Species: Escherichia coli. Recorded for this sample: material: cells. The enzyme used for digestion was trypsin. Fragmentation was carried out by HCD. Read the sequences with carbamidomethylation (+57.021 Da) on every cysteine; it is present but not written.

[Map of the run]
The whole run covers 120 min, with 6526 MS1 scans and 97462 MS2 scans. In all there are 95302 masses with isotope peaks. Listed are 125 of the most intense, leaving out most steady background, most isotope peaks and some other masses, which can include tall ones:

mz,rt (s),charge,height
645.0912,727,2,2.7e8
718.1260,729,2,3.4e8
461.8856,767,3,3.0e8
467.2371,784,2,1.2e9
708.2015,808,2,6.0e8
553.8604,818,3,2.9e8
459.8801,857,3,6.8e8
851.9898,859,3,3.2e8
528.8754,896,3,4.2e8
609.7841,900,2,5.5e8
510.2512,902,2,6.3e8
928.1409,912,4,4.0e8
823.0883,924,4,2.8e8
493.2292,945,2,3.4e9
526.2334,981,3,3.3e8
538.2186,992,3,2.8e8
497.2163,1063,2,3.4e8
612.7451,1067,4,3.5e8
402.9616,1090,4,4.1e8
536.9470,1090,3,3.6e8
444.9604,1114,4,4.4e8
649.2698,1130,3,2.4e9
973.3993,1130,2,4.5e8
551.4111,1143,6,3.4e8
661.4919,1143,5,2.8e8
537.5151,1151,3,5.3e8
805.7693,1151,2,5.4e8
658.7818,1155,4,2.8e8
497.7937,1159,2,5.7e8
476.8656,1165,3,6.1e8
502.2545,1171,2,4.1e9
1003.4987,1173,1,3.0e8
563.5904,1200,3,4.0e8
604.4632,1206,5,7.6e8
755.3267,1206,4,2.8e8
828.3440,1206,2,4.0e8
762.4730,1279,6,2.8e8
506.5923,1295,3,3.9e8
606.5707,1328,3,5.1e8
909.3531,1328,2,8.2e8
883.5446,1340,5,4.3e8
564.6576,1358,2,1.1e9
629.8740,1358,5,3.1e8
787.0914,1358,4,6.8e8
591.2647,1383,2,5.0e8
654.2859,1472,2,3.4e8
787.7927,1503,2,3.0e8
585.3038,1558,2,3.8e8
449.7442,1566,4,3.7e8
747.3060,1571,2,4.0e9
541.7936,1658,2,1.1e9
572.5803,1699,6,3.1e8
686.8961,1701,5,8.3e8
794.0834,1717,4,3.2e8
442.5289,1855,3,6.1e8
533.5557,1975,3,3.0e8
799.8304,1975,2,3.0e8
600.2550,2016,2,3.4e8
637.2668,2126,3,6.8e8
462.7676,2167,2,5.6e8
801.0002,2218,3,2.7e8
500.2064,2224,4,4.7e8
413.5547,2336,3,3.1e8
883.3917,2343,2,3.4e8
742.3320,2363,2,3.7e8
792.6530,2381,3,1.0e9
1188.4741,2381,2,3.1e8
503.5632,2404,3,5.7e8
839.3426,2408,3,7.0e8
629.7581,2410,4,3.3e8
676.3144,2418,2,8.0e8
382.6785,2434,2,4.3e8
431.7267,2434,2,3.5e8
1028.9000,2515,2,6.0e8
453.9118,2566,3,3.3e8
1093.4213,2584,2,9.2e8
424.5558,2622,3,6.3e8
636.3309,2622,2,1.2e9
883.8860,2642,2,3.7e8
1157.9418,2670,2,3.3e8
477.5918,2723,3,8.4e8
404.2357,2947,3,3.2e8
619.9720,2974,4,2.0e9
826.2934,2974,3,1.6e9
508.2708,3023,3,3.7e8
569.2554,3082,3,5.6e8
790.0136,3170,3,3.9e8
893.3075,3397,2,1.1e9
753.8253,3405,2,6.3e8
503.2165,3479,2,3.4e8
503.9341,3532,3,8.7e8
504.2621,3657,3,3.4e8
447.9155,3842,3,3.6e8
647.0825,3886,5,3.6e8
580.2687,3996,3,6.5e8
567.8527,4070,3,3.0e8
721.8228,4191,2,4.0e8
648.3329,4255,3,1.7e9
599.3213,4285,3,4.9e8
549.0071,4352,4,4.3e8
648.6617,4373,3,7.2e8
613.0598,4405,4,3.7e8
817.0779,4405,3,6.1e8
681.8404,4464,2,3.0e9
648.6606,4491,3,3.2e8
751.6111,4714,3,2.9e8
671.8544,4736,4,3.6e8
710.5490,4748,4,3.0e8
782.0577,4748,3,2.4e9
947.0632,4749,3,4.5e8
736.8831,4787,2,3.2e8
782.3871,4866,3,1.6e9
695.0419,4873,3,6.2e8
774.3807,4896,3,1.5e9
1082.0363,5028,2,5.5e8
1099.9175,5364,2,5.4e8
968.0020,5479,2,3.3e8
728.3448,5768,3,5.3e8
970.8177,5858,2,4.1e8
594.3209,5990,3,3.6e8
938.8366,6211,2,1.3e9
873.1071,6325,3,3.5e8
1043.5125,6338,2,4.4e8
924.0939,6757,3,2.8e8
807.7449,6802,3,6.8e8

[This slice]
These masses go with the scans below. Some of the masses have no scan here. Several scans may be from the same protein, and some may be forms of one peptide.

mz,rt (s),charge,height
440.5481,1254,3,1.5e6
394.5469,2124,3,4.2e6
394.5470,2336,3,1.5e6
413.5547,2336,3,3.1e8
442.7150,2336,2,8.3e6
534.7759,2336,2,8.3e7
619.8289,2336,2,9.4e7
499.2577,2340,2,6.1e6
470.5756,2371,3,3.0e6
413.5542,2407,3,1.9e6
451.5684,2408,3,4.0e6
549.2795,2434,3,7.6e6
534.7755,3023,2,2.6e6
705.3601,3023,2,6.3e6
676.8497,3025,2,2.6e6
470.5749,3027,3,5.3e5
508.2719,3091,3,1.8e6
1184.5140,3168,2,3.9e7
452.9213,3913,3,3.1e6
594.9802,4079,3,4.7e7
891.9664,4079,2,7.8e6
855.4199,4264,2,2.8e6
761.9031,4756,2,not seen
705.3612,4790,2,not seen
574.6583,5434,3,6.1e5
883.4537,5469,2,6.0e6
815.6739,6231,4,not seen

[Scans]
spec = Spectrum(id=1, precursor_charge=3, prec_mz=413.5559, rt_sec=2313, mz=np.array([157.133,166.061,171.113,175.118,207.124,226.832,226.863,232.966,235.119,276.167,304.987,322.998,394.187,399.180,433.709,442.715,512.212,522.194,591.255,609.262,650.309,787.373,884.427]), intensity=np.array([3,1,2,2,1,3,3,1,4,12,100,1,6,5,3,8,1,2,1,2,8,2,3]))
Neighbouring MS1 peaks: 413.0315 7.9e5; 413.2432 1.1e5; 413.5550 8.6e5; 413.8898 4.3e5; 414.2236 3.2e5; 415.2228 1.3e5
Likeliest peptide: GIAIPHGTTDTR
Certainty: confident
Lower-ranked matches: none in contention
From: Multiphosphoryl transfer protein (fruB, P69812)
Peak assignments:
b2: 171.113
y1: 175.118
y2: 276.167
y7^2: 394.187
y8-H2O^2: 433.709
y8^2: 442.715
internal PHGTTD: 609.262
y6: 650.309
y7: 787.373
y8: 884.427

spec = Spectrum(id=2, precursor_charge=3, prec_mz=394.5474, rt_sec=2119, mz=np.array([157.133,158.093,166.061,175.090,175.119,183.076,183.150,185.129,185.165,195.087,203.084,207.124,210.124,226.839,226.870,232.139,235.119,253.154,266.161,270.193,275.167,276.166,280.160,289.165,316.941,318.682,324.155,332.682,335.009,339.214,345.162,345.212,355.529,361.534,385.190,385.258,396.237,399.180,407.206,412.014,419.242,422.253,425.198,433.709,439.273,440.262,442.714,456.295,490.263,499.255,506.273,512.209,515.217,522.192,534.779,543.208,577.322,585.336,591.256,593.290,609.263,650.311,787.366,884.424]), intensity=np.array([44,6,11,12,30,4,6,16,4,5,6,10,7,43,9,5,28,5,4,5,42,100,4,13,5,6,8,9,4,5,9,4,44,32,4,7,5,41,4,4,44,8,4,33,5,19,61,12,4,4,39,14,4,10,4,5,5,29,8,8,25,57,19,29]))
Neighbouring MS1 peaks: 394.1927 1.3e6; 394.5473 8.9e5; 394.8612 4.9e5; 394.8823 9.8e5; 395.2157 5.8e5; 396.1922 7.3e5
Relative to scan 1, the neutral mass is about 57.03 Da lighter. Shared peaks include scan 1's y1, y2, y6, y7, y8 and y8^2.
Likeliest peptide: IAIPHGTTDTR
Certainty: confident
Lower-ranked matches: none in contention
From: Multiphosphoryl transfer protein (fruB, P69812)
Peak assignments:
a2: 157.133
y1-NH3: 158.093
y1: 175.119
b2: 185.129
y2: 276.166
internal AIPH: 419.242
y8-H2O^2: 433.709
y8^2: 442.714
y9^2: 499.255
y10^2: 534.779
y5: 593.290
internal PHGTTD: 609.263
y6: 650.311
y7: 787.366
y8: 884.424

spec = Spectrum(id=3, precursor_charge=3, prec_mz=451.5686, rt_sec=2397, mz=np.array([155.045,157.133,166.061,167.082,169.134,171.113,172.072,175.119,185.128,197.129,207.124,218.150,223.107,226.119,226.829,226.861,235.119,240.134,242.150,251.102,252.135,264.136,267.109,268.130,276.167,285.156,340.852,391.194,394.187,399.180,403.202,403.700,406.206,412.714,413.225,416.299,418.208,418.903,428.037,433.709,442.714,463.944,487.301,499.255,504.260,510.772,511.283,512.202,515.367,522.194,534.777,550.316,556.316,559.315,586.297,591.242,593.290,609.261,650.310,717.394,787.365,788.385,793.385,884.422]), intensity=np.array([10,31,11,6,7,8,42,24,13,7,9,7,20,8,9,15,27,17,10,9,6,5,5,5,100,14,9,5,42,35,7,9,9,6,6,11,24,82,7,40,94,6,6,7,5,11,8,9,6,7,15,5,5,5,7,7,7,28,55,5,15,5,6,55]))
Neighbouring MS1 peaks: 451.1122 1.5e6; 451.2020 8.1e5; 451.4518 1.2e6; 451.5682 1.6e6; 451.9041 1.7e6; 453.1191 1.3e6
Compared with scan 1, the neutral mass is about 114.04 Da heavier. Shared peaks include scan 1's y1, y2, y6, y7, y7^2, y8 and y8^2. Shifted by that mass: scan 1's b2 to 285.156 (b3 here).
Likeliest peptide: NGIAIPHGTTDTR
Certainty: confident
Lower-ranked matches: none in contention
From: Multiphosphoryl transfer protein (fruB, P69812)
Peak assignments:
b2-NH3: 155.045
internal IA-CO: 157.133
internal GI: 171.113
b2: 172.072
y1: 175.119
internal IA: 185.128
internal PH-CO: 207.124
internal PH: 235.119
internal GIA: 242.150
b3-NH3: 268.130
y2: 276.167
b3: 285.156
y3: 391.194
y7^2: 394.187
y8-H2O^2: 433.709
y8^2: 442.714
y9^2: 499.255
y10^2: 534.777
y5: 593.290
internal PHGTTD: 609.261
y6: 650.310
y7: 787.365
y8: 884.422

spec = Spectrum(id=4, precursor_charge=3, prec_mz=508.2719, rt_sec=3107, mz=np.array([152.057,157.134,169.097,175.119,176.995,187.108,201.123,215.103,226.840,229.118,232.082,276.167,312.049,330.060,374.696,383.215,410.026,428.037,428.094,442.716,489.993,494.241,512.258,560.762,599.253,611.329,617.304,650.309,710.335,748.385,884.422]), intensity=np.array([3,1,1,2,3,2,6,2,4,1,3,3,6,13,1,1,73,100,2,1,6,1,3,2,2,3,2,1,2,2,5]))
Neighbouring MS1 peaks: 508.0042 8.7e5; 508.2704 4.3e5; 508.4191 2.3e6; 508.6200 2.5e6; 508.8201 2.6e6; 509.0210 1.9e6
Against scan 3, the neutral mass is about 170.11 Da heavier. Shared peaks include that scan's y1, y2, y6, y8 and y8^2.
Likeliest peptide: LGNGIAIPHGTTDTR
Certainty: likely
Lower-ranked matches: none in contention
From: Multiphosphoryl transfer protein (fruB, P69812), if the peptide is right
Peak assignments:
y1: 175.119
y2: 276.167
y8^2: 442.716
y6: 650.309
y8: 884.422

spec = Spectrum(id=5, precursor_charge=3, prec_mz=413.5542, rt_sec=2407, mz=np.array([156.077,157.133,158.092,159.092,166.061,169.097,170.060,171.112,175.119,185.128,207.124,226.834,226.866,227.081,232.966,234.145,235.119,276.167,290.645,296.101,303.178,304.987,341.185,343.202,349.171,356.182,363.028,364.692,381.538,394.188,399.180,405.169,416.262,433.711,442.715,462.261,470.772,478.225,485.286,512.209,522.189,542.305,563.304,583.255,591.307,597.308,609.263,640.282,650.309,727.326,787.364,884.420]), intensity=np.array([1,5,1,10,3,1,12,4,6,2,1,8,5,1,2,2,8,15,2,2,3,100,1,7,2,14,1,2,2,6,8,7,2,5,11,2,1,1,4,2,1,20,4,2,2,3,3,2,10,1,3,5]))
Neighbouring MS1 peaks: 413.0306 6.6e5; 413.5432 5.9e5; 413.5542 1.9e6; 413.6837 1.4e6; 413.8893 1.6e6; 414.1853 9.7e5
Same precursor as scan 1, but 2 min later. Recurring here: scan 1's b2, y1, y2, y6, y7, y7^2, y8 and y8^2.
Likeliest peptide: GIAIPHGTTDTR
Certainty: confident
Lower-ranked matches: none in contention
From: Multiphosphoryl transfer protein (fruB, P69812)
Peak assignments:
y1-NH3: 158.092
b2: 171.112
y1: 175.119
y2: 276.167
y7^2: 394.188
y8-H2O^2: 433.711
y8^2: 442.715
internal PHGTTD: 609.263
y6: 650.309
y7: 787.364
y8: 884.420

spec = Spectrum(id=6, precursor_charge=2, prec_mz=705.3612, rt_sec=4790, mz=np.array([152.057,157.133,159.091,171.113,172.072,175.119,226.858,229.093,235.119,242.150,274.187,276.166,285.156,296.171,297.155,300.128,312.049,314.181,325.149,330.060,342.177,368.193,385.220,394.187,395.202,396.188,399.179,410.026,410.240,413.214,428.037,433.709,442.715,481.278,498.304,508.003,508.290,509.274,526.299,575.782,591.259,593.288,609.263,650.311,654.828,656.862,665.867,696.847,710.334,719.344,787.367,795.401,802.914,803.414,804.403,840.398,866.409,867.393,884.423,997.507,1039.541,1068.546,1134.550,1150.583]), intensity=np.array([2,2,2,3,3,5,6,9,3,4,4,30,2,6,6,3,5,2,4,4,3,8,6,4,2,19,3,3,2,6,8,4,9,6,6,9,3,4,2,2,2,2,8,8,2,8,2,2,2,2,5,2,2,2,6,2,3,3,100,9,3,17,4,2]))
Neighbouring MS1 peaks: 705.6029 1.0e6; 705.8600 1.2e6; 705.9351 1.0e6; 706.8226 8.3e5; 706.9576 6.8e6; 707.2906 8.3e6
Relative to scan 3, the neutral mass is about 57.02 Da heavier. Recurring here: that scan's y1, y2, y5, y6, y7, y7^2, y8 and y8^2. Moved by the same mass: that scan's b2 to 229.093 (b3 here), b3 to 342.177 (b4 here).
Likeliest peptide: GNGIAIPHGTTDTR
Certainty: confident
Lower-ranked matches: none in contention
From: Multiphosphoryl transfer protein (fruB, P69812)
Peak assignments:
internal GI: 171.113
b2: 172.072
y1: 175.119
b3: 229.093
internal PH: 235.119
internal GIA: 242.150
y2: 276.166
internal NGI: 285.156
a4: 314.181
b4-NH3: 325.149
b4: 342.177
a5: 385.220
y7^2: 394.187
b5-H2O: 395.202
b5-NH3: 396.188
b5: 413.214
y8-H2O^2: 433.709
y8^2: 442.715
a6: 498.304
b6-H2O: 508.290
b6-NH3: 509.274
b6: 526.299
y5: 593.288
internal PHGTTD: 609.263
y6: 650.311
prec-NH3^2: 696.847
y7: 787.367
y8-H2O: 866.409
y8-NH3: 867.393
y8: 884.423
y9: 997.507
y10: 1068.546
b12: 1134.550

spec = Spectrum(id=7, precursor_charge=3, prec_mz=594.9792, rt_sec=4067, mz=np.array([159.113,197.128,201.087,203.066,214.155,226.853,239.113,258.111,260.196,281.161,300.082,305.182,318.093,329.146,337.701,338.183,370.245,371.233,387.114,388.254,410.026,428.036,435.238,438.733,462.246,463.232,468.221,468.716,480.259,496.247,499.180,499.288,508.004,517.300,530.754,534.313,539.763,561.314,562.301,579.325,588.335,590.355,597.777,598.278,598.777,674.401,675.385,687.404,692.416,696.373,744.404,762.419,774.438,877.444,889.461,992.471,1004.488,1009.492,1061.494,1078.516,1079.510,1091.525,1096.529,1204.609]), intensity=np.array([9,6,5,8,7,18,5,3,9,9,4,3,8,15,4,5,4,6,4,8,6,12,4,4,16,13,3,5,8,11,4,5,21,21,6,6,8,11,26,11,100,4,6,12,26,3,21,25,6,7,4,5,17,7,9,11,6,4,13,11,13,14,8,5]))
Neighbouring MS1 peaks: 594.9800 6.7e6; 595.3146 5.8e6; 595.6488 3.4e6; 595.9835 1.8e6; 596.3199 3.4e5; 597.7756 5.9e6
Likeliest peptide: QLTHVLSDDSVAEQLK
Certainty: confident
Lower-ranked matches: none in contention
From: Multiphosphoryl transfer protein (fruB, P69812)
Peak assignments:
internal AE: 201.087
internal SD: 203.066
a2: 214.155
internal TH: 239.113
internal EQ: 258.111
y2: 260.196
b5-H2O^2: 281.161
internal SDD-H2O: 300.082
internal SDD: 318.093
internal AEQ: 329.146
b6-H2O^2: 337.701
internal THV: 338.183
y3-H2O: 370.245
y3-NH3: 371.233
y3: 388.254
b8-H2O^2: 438.733
b4-H2O: 462.246
b4-NH3: 463.232
b4: 480.259
b9-H2O^2: 496.247
y4-H2O: 499.288
y4: 517.300
b10-H2O^2: 539.763
b5-H2O: 561.314
b5-NH3: 562.301
b5: 579.325
y5: 588.335
b6-H2O: 674.401
b6-NH3: 675.385
y6: 687.404
b6: 692.416
b7-NH3: 762.419
y7: 774.438
b8-NH3: 877.444
y8: 889.461
b9-NH3: 992.471
y9: 1004.488
b9: 1009.492
b10-H2O: 1078.516
b10-NH3: 1079.510
y10: 1091.525
b10: 1096.529
y11: 1204.609

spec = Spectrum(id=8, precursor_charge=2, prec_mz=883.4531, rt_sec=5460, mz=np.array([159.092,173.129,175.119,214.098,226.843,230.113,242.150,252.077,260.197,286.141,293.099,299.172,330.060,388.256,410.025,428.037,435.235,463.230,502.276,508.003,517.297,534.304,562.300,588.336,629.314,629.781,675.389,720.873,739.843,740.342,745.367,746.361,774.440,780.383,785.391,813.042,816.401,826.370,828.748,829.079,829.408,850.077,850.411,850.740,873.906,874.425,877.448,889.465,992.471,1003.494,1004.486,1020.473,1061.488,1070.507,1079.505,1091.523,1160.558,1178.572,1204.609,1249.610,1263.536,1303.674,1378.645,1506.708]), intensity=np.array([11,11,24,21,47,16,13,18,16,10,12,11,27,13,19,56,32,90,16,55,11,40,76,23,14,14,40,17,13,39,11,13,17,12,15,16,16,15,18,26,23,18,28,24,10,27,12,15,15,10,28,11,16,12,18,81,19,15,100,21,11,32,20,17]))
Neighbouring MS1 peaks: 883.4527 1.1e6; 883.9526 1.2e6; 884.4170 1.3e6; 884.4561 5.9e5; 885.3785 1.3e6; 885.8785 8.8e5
Against scan 7, this peptide measures about 17.02 Da lighter. The peaks in common include that scan's y3, y4, y5, y7, y8, y9, y10 and y11. Shifted by that mass: that scan's b4 to 463.230, b5 to 562.300, b6 to 675.389, b9 to 992.471, b10 to 1079.505.
Likeliest peptide: (pyro)-QLTHVLSDDSVAEQLK
Certainty: confident
Lower-ranked matches: none in contention
From: Multiphosphoryl transfer protein (fruB, P69812)
Peak assignments:
internal QL: 242.150
y2: 260.197
y3: 388.256
a4: 435.235
b4: 463.230
y4: 517.297
a5: 534.304
b5: 562.300
y5: 588.336
b6: 675.389
y13^2: 720.873
y7: 774.440
b8: 877.448
y8: 889.465
b9: 992.471
y9: 1004.486
b10-H2O: 1061.488
b10: 1079.505
y10: 1091.523
b11-H2O: 1160.558
b11: 1178.572
y11: 1204.609
b12: 1249.610
y12: 1303.674
b13: 1378.645
b14: 1506.708

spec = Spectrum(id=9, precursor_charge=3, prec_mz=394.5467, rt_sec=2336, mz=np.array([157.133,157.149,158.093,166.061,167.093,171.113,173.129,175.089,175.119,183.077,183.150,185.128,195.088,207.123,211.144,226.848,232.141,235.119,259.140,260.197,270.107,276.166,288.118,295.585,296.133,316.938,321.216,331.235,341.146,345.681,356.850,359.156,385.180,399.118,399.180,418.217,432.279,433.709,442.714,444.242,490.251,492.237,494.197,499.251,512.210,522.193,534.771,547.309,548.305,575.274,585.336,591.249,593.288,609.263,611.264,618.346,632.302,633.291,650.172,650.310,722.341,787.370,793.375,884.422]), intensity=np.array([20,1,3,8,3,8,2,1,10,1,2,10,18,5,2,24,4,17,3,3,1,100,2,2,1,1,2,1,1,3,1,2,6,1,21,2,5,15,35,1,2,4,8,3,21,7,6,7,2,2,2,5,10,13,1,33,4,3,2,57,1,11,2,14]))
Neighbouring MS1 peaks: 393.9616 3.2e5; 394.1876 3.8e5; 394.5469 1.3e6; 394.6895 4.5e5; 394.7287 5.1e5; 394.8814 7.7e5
The same precursor as scan 2, but 4 min later. Shared peaks include scan 2's y2, y5, y6, y7, y8, y8^2, y9^2 and y10^2.
Likeliest peptide: IAIPHGTTDTR
Certainty: confident
Lower-ranked matches: none in contention
From: Multiphosphoryl transfer protein (fruB, P69812)
Peak assignments:
a2: 157.133
y1-NH3: 158.093
internal HG-CO: 167.093
y1: 175.119
internal IP-CO: 183.150
b2: 185.128
internal HG: 195.088
internal PH-CO: 207.123
internal IP: 211.144
internal PH: 235.119
y2-NH3: 259.140
y2: 276.166
internal HGT: 296.133
y10^3: 356.850
y7-H2O^2: 385.180
y8-H2O^2: 433.709
y8^2: 442.714
y9-H2O^2: 490.251
y4: 492.237
y9^2: 499.251
y10^2: 534.771
y5-H2O: 575.274
y5: 593.288
internal PHGTTD: 609.263
y6-H2O: 632.302
y6: 650.310
y7: 787.370
y8: 884.422

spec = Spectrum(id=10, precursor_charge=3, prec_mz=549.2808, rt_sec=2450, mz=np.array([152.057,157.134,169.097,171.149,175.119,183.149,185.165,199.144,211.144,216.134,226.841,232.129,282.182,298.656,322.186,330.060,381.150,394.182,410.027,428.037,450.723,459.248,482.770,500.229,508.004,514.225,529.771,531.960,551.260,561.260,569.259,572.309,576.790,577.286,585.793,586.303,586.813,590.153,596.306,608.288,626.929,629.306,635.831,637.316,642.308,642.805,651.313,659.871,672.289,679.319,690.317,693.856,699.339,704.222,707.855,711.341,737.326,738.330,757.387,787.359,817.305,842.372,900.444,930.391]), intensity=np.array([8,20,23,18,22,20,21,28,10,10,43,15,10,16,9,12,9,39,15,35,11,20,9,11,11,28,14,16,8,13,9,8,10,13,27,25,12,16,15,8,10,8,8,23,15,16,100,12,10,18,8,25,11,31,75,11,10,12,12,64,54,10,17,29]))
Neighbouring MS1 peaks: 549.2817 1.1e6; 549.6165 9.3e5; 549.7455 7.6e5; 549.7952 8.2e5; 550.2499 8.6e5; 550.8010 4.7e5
Likeliest peptide: NEHGLHARPGTMLVN
Certainty: likely
Lower-ranked matches: none in contention
From: Multiphosphoryl transfer protein (fruB, P69812), if the peptide is right
Peak assignments:
y2: 232.129
internal LHA: 322.186
b3: 381.150
b5: 551.260
b11-H2O^2: 576.790
b11^2: 585.793
b12-H2O^2: 642.308
b12-NH3^2: 642.805
b12^2: 651.313
b13-NH3^2: 699.339
b13^2: 707.855
b14^2: 757.387

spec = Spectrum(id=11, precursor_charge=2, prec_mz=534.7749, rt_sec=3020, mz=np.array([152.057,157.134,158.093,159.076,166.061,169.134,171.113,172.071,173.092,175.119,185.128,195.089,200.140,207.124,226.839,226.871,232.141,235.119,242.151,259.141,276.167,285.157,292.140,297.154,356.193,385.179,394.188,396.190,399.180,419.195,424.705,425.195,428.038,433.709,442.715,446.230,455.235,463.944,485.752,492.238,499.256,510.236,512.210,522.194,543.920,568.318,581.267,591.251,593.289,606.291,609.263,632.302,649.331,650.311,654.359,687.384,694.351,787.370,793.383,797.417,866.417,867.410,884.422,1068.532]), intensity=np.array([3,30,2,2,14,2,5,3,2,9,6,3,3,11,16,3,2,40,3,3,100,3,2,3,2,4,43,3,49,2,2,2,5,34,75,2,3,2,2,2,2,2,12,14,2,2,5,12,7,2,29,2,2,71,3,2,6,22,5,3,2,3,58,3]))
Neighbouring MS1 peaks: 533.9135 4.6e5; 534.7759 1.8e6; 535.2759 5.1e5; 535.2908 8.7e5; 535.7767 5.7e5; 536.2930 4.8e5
Against scan 9, this peptide measures about 113.08 Da lighter. The peaks in common include scan 9's y2, y4, y5, y6, y7, y8, y8^2 and y9^2.
Likeliest peptide: AIPHGTTDTR
Certainty: confident
Lower-ranked matches: none in contention
From: Multiphosphoryl transfer protein (fruB, P69812)
Peak assignments:
a2: 157.134
y1-NH3: 158.093
internal GT: 159.076
y1: 175.119
b2: 185.128
internal HG: 195.089
internal PH-CO: 207.124
internal PH: 235.119
y2-NH3: 259.141
y2: 276.167
internal PHG: 292.140
y7-H2O^2: 385.179
y7^2: 394.188
y8-H2O^2: 433.709
y8^2: 442.715
y4: 492.238
y9^2: 499.256
y5: 593.289
internal PHGTTD: 609.263
y6-H2O: 632.302
y6: 650.311
y7: 787.370
b8: 793.383
y8-H2O: 866.417
y8: 884.422

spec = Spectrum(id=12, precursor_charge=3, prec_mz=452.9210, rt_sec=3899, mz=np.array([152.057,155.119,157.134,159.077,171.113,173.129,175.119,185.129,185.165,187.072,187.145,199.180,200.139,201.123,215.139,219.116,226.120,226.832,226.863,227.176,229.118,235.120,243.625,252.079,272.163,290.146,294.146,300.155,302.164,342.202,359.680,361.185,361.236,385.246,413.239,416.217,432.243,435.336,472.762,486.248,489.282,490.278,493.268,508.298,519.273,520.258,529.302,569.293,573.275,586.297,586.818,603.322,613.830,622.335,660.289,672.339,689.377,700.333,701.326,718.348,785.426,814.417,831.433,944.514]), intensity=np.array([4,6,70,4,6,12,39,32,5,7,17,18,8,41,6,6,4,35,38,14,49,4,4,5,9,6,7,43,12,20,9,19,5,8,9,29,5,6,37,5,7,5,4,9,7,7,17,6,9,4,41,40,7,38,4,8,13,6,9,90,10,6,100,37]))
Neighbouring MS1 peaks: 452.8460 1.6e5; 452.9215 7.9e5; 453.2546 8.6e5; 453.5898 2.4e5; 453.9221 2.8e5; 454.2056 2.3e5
Likeliest peptide: LADLLLDNKADR
Certainty: confident
Lower-ranked matches: none in contention
From: Multiphosphoryl transfer protein (fruB, P69812)
Peak assignments:
a2: 157.134
internal AD-CO: 159.077
y1: 175.119
b2: 185.129
internal AD: 187.072
internal LL-CO: 199.180
internal KA: 200.139
internal DL-CO: 201.123
internal LL: 227.176
internal DL: 229.118
a3: 272.163
y2: 290.146
b3: 300.155
y5^2: 302.164
internal DLL: 342.202
y6^2: 359.680
y3: 361.185
a4: 385.246
b4: 413.239
y7^2: 416.217
y8^2: 472.762
y4: 489.282
b9-NH3^2: 490.278
y9^2: 529.302
y5-NH3: 586.297
y10^2: 586.818
y5: 603.322
y11^2: 622.335
y6-H2O: 700.333
y6-NH3: 701.326
y6: 718.348
y7: 831.433
y8: 944.514

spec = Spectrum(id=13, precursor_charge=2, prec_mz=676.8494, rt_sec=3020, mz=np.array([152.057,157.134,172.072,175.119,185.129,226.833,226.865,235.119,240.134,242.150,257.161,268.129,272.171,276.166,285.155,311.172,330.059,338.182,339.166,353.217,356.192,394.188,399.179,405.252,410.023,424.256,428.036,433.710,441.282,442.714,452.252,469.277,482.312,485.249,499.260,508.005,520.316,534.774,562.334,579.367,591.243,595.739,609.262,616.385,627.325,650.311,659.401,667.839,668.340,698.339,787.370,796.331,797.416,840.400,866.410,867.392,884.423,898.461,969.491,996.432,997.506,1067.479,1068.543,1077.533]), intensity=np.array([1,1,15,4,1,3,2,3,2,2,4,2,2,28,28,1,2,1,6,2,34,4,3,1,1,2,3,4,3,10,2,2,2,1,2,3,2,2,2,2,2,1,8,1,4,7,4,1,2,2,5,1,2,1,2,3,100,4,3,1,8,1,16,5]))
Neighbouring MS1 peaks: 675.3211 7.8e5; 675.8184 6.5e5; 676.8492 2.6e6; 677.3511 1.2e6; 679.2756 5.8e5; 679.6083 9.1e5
Same neutral mass as scan 3, at another charge, but 10 min later. Recurring here: scan 3's y2, y6, y7, y7^2, y8, y8^2, y9^2 and y10^2.
Likeliest peptide: NGIAIPHGTTDTR
Certainty: confident
Lower-ranked matches: none in contention
From: Multiphosphoryl transfer protein (fruB, P69812)
Peak assignments:
internal IA-CO: 157.134
b2: 172.072
y1: 175.119
internal IA: 185.129
internal PH: 235.119
internal GIA: 242.150
a3: 257.161
b3-NH3: 268.129
y2: 276.166
b3: 285.155
b4-H2O: 338.182
b4-NH3: 339.166
b4: 356.192
y7^2: 394.188
y8-H2O^2: 433.710
a5: 441.282
y8^2: 442.714
b5-NH3: 452.252
b5: 469.277
y9^2: 499.260
y10^2: 534.774
internal PHGTTD: 609.262
y6: 650.311
prec-H2O^2: 667.839
prec-NH3^2: 668.340
y7: 787.370
y8-H2O: 866.410
y8-NH3: 867.392
y8: 884.423
y9: 997.506
y10: 1068.543
b11: 1077.533

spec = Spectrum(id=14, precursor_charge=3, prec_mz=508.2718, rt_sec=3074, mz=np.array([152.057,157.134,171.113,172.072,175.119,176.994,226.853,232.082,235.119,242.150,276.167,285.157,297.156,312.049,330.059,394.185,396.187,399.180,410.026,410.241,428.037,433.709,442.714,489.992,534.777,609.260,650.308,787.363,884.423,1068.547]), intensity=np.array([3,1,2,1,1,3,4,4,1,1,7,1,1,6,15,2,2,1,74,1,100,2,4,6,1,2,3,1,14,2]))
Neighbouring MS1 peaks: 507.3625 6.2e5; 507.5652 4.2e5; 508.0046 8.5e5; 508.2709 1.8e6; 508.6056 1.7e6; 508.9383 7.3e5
Compared with scan 6, this peptide measures about 113.09 Da heavier. The peaks in common include scan 6's y1, y2, y6, y7, y7^2, y8, y8^2 and y10. Shifted by that mass: that scan's b2 to 285.157 (b3 here).
Likeliest peptide: LGNGIAIPHGTTDTR
Certainty: confident
Lower-ranked matches: none in contention
From: Multiphosphoryl transfer protein (fruB, P69812)
Peak assignments:
b2: 171.113
y1: 175.119
y2: 276.167
b3: 285.157
y7^2: 394.185
y8-H2O^2: 433.709
y8^2: 442.714
y10^2: 534.777
y6: 650.308
y7: 787.363
y8: 884.423
y10: 1068.547

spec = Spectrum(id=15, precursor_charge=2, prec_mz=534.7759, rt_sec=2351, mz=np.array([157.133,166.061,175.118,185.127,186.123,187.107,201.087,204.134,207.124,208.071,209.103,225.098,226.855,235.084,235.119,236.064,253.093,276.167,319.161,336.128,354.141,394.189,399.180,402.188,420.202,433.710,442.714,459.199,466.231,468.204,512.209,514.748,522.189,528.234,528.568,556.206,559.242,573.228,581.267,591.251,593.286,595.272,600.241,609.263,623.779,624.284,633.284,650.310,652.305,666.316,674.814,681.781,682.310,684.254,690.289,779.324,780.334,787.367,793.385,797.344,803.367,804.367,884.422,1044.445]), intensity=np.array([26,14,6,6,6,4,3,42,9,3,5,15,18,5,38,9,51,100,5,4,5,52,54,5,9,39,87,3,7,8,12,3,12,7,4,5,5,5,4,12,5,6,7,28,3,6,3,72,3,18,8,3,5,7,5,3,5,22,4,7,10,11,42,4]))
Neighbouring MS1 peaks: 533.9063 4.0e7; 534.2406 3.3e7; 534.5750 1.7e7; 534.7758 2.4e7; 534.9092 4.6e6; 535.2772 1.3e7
The same precursor as scan 11, but 11 min earlier. Shared peaks include scan 11's y1, y2, y5, y6, y7, y7^2, y8 and y8^2.
Likeliest peptide: AIPHGTTDTR
Certainty: confident
Lower-ranked matches: none in contention
From: Multiphosphoryl transfer protein (fruB, P69812)
Peak assignments:
a2: 157.133
y1: 175.118
b2: 185.127
internal PH-CO: 207.124
internal PH: 235.119
y2: 276.167
y7^2: 394.189
y8-H2O^2: 433.710
y8^2: 442.714
y5: 593.286
internal PHGTTD: 609.263
y6-NH3: 633.284
y6: 650.310
y7: 787.367
b8: 793.385
y8: 884.422

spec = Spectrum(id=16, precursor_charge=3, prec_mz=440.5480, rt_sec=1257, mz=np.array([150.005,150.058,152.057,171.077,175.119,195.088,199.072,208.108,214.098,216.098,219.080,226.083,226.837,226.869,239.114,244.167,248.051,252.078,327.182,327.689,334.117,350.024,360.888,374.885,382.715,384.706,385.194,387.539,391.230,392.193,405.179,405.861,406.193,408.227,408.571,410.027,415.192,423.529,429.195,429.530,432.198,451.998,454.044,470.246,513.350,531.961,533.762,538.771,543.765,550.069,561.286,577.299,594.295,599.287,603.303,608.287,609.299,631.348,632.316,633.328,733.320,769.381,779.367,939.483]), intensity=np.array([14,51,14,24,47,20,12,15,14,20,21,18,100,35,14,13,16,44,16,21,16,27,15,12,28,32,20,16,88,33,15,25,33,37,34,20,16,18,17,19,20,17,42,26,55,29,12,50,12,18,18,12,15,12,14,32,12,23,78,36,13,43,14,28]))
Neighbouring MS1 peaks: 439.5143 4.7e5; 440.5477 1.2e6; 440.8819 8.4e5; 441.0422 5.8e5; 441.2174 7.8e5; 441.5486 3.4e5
Likeliest peptide: NEHGLHARPGTM
Certainty: confident
Lower-ranked matches: none in contention
From: Multiphosphoryl transfer protein (fruB, P69812)
Peak assignments:
y1: 150.058
a2: 216.098
b2-H2O: 226.083
y7^2: 385.194
y4: 405.179
y9^2: 470.246
y10^2: 538.771
y5: 561.286
y11-H2O^2: 594.295
y11^2: 603.303
y6: 632.316
y7: 769.381
y9: 939.483

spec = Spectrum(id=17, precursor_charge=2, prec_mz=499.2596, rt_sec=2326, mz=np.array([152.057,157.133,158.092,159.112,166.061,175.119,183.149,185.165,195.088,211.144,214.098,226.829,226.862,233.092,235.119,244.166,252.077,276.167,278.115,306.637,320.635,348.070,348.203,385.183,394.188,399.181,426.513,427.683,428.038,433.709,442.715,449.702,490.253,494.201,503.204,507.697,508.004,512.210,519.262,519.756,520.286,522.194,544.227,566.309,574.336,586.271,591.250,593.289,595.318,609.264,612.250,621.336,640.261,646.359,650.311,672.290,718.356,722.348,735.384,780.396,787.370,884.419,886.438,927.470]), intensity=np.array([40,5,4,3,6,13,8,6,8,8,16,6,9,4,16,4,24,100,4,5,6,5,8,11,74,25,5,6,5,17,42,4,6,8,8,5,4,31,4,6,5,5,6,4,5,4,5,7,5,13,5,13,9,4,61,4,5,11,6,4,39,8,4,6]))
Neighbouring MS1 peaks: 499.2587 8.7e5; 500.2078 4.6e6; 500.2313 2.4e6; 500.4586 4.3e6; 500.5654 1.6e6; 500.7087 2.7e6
Compared with scan 11, the neutral mass is about 71.03 Da lighter. Recurring here: that scan's y1, y2, y5, y6, y7, y7^2, y8 and y8^2. Shifted by that mass: that scan's b8 to 722.348 (b7 here).
Likeliest peptide: IPHGTTDTR
Certainty: confident
Lower-ranked matches: none in contention
From: Multiphosphoryl transfer protein (fruB, P69812)
Peak assignments:
y1-NH3: 158.092
y1: 175.119
a2: 183.149
internal HG: 195.088
b2: 211.144
internal PH: 235.119
y2: 276.167
b3: 348.203
y7-H2O^2: 385.183
y7^2: 394.188
y8-H2O^2: 433.709
y8^2: 442.715
prec-H2O^2: 490.253
y5: 593.289
internal PHGTTD: 609.264
y6: 650.311
b7: 722.348
y7: 787.370
y8: 884.419

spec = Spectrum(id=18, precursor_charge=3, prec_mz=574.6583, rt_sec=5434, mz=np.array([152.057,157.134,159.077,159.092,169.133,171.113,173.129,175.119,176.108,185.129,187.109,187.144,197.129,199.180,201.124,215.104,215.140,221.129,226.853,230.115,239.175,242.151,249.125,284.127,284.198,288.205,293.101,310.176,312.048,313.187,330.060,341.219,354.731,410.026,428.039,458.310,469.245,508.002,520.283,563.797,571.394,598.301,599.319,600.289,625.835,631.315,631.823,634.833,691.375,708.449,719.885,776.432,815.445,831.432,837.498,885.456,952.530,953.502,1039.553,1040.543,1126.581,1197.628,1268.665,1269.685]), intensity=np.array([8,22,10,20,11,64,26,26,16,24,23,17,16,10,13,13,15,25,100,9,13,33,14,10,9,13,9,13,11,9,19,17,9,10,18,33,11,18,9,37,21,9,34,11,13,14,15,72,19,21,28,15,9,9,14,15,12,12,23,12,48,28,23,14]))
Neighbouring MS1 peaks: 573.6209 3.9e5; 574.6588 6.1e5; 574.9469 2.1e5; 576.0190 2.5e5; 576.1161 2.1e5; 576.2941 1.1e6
Likeliest peptide: VAIGIAASSDEHLGLLR
Certainty: confident
Lower-ranked matches: none in contention
From: Multiphosphoryl transfer protein (fruB, P69812)
Peak assignments:
internal AI-CO: 157.134
internal AS: 159.077
b2: 171.113
y1: 175.119
internal AI: 185.129
internal AAS: 230.115
internal AIG: 242.151
b3: 284.198
y2: 288.205
internal GIAA: 313.187
b4: 341.219
y6^2: 354.731
y4: 458.310
y9^2: 520.283
y10^2: 563.797
y5: 571.394
y11^2: 599.319
y12-H2O^2: 625.835
y12^2: 634.833
y13^2: 691.375
y6: 708.449
y14^2: 719.885
y15^2: 776.432
y7: 837.498
b10: 885.456
y8: 952.530
y9: 1039.553
y10: 1126.581
y11: 1197.628
y12: 1268.665

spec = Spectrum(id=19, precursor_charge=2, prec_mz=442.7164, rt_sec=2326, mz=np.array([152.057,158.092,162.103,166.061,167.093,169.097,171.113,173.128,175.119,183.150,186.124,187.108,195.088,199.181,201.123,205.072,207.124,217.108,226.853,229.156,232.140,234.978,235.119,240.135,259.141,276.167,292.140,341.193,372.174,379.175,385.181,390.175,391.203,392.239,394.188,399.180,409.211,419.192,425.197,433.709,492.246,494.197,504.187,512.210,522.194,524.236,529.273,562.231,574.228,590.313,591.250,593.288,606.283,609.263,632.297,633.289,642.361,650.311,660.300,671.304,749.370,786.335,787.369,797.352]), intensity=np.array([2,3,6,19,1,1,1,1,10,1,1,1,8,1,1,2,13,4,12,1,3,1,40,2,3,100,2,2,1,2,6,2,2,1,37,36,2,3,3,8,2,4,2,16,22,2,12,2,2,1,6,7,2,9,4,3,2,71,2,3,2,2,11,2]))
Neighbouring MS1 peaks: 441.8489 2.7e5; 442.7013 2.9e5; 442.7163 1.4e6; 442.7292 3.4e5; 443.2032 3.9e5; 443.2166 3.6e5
Compared with scan 17, the neutral mass is about 113.09 Da lighter. The peaks in common include scan 17's y1, y2, y5, y6, y7 and y7^2. Shifted by that mass: scan 17's b3 to 235.119 (b2 here), b7 to 609.263 (b6 here).
Likeliest peptide: PHGTTDTR
Certainty: confident
Lower-ranked matches: none in contention
From: Multiphosphoryl transfer protein (fruB, P69812)
Peak assignments:
y1-NH3: 158.092
internal HG-CO: 167.093
y1: 175.119
internal HG: 195.088
a2: 207.124
b2-H2O: 217.108
b2: 235.119
y2-NH3: 259.141
y2: 276.167
b3: 292.140
y7-H2O^2: 385.181
y7^2: 394.188
prec-H2O^2: 433.709
y4: 492.246
b6-H2O: 591.250
y5: 593.288
b6: 609.263
y6-H2O: 632.297
y6-NH3: 633.289
y6: 650.311
y7: 787.369

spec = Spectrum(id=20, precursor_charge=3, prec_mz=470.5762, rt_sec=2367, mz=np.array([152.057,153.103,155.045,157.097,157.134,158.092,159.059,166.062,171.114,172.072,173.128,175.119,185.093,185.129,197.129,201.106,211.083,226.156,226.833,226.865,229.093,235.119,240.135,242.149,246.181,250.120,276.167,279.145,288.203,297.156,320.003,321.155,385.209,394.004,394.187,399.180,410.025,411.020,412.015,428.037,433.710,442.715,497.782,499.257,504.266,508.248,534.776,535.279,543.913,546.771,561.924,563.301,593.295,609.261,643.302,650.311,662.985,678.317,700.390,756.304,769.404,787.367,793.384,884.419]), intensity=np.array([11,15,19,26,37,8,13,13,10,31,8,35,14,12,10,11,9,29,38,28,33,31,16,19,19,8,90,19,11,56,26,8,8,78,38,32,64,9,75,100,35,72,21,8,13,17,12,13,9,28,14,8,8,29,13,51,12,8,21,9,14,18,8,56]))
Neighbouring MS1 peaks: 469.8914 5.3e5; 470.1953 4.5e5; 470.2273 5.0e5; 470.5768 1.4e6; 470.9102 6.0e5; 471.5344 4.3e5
Same neutral mass as scan 6, in a different charge state, but 40 min earlier. Shared peaks include that scan's y1, y2, y5, y6, y7, y7^2, y8 and y8^2.
Likeliest peptide: GNGIAIPHGTTDTR
Certainty: confident
Lower-ranked matches: none in contention
From: Multiphosphoryl transfer protein (fruB, P69812)
Peak assignments:
b2-NH3: 155.045
y1-NH3: 158.092
b2: 172.072
y1: 175.119
b3-H2O: 211.083
b3: 229.093
internal GIA: 242.149
y2: 276.167
y7^2: 394.187
y8-H2O^2: 433.710
y8^2: 442.715
y9^2: 499.257
y10^2: 534.776
y10^2 13C: 535.279
y5: 593.295
internal PHGTTD: 609.261
y6: 650.311
y7: 787.367
y8: 884.419

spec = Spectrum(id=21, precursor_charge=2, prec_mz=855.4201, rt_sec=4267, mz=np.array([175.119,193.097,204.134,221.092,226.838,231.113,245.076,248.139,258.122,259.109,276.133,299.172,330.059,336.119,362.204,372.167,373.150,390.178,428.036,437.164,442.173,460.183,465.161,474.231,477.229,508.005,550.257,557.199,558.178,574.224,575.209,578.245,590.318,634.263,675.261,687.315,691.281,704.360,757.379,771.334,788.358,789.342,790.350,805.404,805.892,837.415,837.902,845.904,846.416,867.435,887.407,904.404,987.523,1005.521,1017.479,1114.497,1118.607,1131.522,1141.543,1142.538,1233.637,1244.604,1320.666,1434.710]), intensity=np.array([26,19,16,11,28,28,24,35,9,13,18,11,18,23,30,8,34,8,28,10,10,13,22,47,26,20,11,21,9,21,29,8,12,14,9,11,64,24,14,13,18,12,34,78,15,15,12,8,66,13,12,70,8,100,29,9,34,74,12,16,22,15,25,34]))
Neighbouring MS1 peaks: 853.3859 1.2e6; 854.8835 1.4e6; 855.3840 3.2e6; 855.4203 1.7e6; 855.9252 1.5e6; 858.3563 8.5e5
Likeliest peptide: QFNSDITVTNLDGTGK
Certainty: confident
Lower-ranked matches: none in contention
From: Multiphosphoryl transfer protein (fruB, P69812)
Peak assignments:
y2: 204.134
a2: 248.139
b2-H2O: 258.122
b2-NH3: 259.109
b2: 276.133
y4: 362.204
b3-H2O: 372.167
b3-NH3: 373.150
b3: 390.178
b4-NH3: 460.183
y5: 477.229
b5-H2O: 574.224
b5-NH3: 575.209
y6: 590.318
b6-H2O: 687.315
y7: 704.360
b7-H2O: 788.358
b7-NH3: 789.342
y8: 805.404
prec-H2O^2: 846.416
y10-H2O: 987.523
y10: 1005.521
y11: 1118.607
y12: 1233.637
y13: 1320.666
y14: 1434.710

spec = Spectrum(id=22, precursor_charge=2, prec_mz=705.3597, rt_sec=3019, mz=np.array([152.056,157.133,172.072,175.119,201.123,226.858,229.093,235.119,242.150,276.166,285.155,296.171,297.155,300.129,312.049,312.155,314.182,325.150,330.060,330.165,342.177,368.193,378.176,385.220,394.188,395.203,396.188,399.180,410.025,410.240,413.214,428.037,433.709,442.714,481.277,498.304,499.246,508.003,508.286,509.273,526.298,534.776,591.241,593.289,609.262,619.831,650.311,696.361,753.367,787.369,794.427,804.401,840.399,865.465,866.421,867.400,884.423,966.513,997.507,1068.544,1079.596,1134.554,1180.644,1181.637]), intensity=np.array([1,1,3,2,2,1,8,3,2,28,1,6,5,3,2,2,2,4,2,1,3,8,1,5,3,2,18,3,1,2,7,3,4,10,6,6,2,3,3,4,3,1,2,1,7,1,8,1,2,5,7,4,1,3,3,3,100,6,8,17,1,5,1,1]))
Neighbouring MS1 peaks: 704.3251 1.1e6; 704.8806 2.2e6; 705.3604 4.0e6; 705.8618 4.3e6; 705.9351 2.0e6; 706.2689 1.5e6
Same neutral mass as scan 20, at another charge, but 11 min later. Shared peaks include that scan's y2, y5, y6, y7, y7^2, y8, y8^2 and y10^2.
Likeliest peptide: GNGIAIPHGTTDTR
Certainty: confident
Lower-ranked matches: none in contention
From: Multiphosphoryl transfer protein (fruB, P69812)
Peak assignments:
b2: 172.072
y1: 175.119
b3: 229.093
internal PH: 235.119
internal GIA: 242.150
y2: 276.166
internal NGI: 285.155
a4: 314.182
b4-NH3: 325.150
b4: 342.177
a5: 385.220
y7^2: 394.188
b5-H2O: 395.203
b5-NH3: 396.188
b5: 413.214
y8-H2O^2: 433.709
y8^2: 442.714
a6: 498.304
b6-H2O: 508.286
b6-NH3: 509.273
b6: 526.298
y10^2: 534.776
y5: 593.289
internal PHGTTD: 609.262
y12^2: 619.831
y6: 650.311
prec-H2O^2: 696.361
y7: 787.369
y8-NH3: 867.400
y8: 884.423
y9: 997.507
y10: 1068.544
b12: 1134.554
y11: 1181.637

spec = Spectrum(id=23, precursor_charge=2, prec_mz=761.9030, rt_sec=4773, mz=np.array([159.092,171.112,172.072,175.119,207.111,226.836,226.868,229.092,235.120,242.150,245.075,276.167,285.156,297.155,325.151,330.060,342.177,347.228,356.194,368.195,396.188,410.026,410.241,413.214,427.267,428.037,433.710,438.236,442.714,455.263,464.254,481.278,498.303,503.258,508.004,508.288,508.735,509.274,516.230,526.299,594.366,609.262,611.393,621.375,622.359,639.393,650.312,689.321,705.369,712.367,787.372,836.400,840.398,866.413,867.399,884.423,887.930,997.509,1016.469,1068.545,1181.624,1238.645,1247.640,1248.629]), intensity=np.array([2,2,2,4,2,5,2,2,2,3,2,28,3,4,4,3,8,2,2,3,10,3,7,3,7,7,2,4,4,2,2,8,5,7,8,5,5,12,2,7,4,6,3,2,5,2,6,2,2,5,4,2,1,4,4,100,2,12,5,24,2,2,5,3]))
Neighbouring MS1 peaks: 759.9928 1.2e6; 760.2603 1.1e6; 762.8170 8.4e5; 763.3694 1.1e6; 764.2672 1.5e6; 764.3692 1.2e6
Same neutral mass as scan 14, in a different charge state, but 28 min later. Recurring here: that scan's b3, y1, y2, y6, y7, y8, y8^2 and y10.
Likeliest peptide: LGNGIAIPHGTTDTR
Certainty: confident
Lower-ranked matches: none in contention
From: Multiphosphoryl transfer protein (fruB, P69812)
Peak assignments:
b2: 171.112
internal GN: 172.072
y1: 175.119
internal GNG: 229.092
internal PH: 235.120
internal GIA: 242.150
y2: 276.167
b3: 285.156
b4-NH3: 325.151
b4: 342.177
internal NGIA: 356.194
a5: 427.267
y8-H2O^2: 433.710
b5-NH3: 438.236
y8^2: 442.714
b5: 455.263
a6: 498.303
b6-H2O: 508.288
b6-NH3: 509.274
b6: 526.299
internal PHGTTD: 609.262
b7-H2O: 621.375
b7-NH3: 622.359
y6: 650.312
y14^2: 705.369
y7: 787.372
y8-H2O: 866.413
y8-NH3: 867.399
y8: 884.423
y9: 997.509
y10: 1068.545
y11: 1181.624
y12: 1238.645
b13: 1247.640

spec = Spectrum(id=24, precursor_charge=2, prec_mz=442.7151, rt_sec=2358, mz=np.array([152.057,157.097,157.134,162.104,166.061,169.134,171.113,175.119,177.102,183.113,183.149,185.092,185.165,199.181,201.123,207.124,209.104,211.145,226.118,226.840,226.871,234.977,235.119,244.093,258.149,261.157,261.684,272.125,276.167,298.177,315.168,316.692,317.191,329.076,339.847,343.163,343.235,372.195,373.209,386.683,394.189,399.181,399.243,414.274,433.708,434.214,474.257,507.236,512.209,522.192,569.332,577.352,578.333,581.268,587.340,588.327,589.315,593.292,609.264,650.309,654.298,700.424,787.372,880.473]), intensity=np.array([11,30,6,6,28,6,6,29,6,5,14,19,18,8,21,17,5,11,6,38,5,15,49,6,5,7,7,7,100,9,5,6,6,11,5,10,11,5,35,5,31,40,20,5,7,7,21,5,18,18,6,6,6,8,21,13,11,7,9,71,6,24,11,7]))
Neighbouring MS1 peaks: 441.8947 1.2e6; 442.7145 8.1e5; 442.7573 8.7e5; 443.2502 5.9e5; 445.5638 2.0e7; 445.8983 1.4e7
Same precursor as scan 19. The peaks in common include that scan's b2, b6, y1, y2, y5, y6, y7 and y7^2.
Likeliest peptide: PHGTTDTR
Certainty: probable
Lower-ranked matches: none in contention
From: Multiphosphoryl transfer protein (fruB, P69812)
Peak assignments:
y1: 175.119
a2: 207.124
b2: 235.119
y2: 276.167
y7^2: 394.189
prec-H2O^2: 433.708
prec-H2O^2 13C: 434.214
a6: 581.268
y5: 593.292
b6: 609.264
y6: 650.309
y7: 787.372

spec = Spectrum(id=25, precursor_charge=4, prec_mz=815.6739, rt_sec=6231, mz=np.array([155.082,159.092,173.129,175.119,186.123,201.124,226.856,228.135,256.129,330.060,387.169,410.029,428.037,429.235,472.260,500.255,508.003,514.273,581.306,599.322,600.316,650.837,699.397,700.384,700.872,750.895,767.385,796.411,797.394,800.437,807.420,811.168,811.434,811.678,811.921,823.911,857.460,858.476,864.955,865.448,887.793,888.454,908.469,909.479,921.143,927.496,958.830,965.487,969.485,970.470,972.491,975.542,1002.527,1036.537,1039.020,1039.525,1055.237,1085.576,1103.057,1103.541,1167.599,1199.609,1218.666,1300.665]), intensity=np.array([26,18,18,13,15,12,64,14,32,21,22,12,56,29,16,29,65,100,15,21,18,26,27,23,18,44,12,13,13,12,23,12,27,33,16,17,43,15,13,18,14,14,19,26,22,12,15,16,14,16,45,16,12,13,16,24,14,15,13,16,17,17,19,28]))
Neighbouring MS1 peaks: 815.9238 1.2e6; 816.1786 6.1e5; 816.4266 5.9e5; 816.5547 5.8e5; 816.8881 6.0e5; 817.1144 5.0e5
Likeliest peptide: PGTMLVNTIKQFNSDITVTNLDGTGKPANGR
Certainty: confident
Lower-ranked matches: none in contention
From: Multiphosphoryl transfer protein (fruB, P69812)
Peak assignments:
b2: 155.082
internal TV-CO: 173.129
y1: 175.119
internal GK: 186.123
internal TV: 201.124
a3: 228.135
b3: 256.129
b4: 387.169
y9^2: 429.235
a5: 472.260
b5: 500.255
y5: 514.273
b6-H2O: 581.306
b6: 599.322
y12^2: 600.316
y13^2: 650.837
y7: 699.397
y15^2: 750.895
b8-H2O: 796.411
b8-NH3: 797.394
y8: 800.437
prec-H2O^4: 811.168
b15^2: 823.911
y9: 857.460
y17^2: 864.955
y25^3: 887.793
y18^2: 908.469
b9-H2O: 909.479
b9: 927.496
y19^2: 965.487
y10: 972.491
y20^2: 1039.020
y20^2 13C: 1039.525
y11: 1085.576
y21^2: 1103.057
y12: 1199.609
y13: 1300.665

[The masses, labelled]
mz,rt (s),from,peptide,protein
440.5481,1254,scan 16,NEHGLHARPGTM,fruB
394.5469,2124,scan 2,IAIPHGTTDTR,fruB
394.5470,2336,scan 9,IAIPHGTTDTR,fruB
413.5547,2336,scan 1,GIAIPHGTTDTR,fruB
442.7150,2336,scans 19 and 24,PHGTTDTR,fruB
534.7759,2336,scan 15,AIPHGTTDTR,fruB
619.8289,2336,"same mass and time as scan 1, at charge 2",GIAIPHGTTDTR,fruB
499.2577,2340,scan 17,IPHGTTDTR,fruB
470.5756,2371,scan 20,GNGIAIPHGTTDTR,fruB
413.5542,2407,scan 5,GIAIPHGTTDTR,fruB
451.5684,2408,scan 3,NGIAIPHGTTDTR,fruB
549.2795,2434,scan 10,NEHGLHARPGTMLVN (uncertain),"fruB, if the peptide is right"
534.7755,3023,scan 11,AIPHGTTDTR,fruB
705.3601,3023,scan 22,GNGIAIPHGTTDTR,fruB
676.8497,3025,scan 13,NGIAIPHGTTDTR,fruB
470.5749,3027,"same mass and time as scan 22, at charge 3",GNGIAIPHGTTDTR,fruB
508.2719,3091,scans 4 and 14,LGNGIAIPHGTTDTR,fruB
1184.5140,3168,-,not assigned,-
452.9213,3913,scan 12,LADLLLDNKADR,fruB
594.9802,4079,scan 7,QLTHVLSDDSVAEQLK,fruB
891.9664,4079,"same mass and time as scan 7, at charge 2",QLTHVLSDDSVAEQLK,fruB
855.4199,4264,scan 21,QFNSDITVTNLDGTGK,fruB
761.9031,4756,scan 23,LGNGIAIPHGTTDTR,fruB
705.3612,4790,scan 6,GNGIAIPHGTTDTR,fruB
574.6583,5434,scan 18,VAIGIAASSDEHLGLLR,fruB
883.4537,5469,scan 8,(pyro)-QLTHVLSDDSVAEQLK,fruB
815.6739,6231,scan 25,PGTMLVNTIKQFNSDITVTNLDGTGKPANGR,fruB

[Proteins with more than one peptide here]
- Scans 1, 2, 3, 5, 6, 7, 8, 9, 11, 12, 13, 14, 15, 16, 17, 18, 19, 20, 21, 22, 23, 24 and 25: 14 peptides of Multiphosphoryl transfer protein (fruB, P69812). These scans cover residues 54-68, 95-127, 251-262 and 294-332 of its 376 residues. Scans 4 and 10 may belong here too.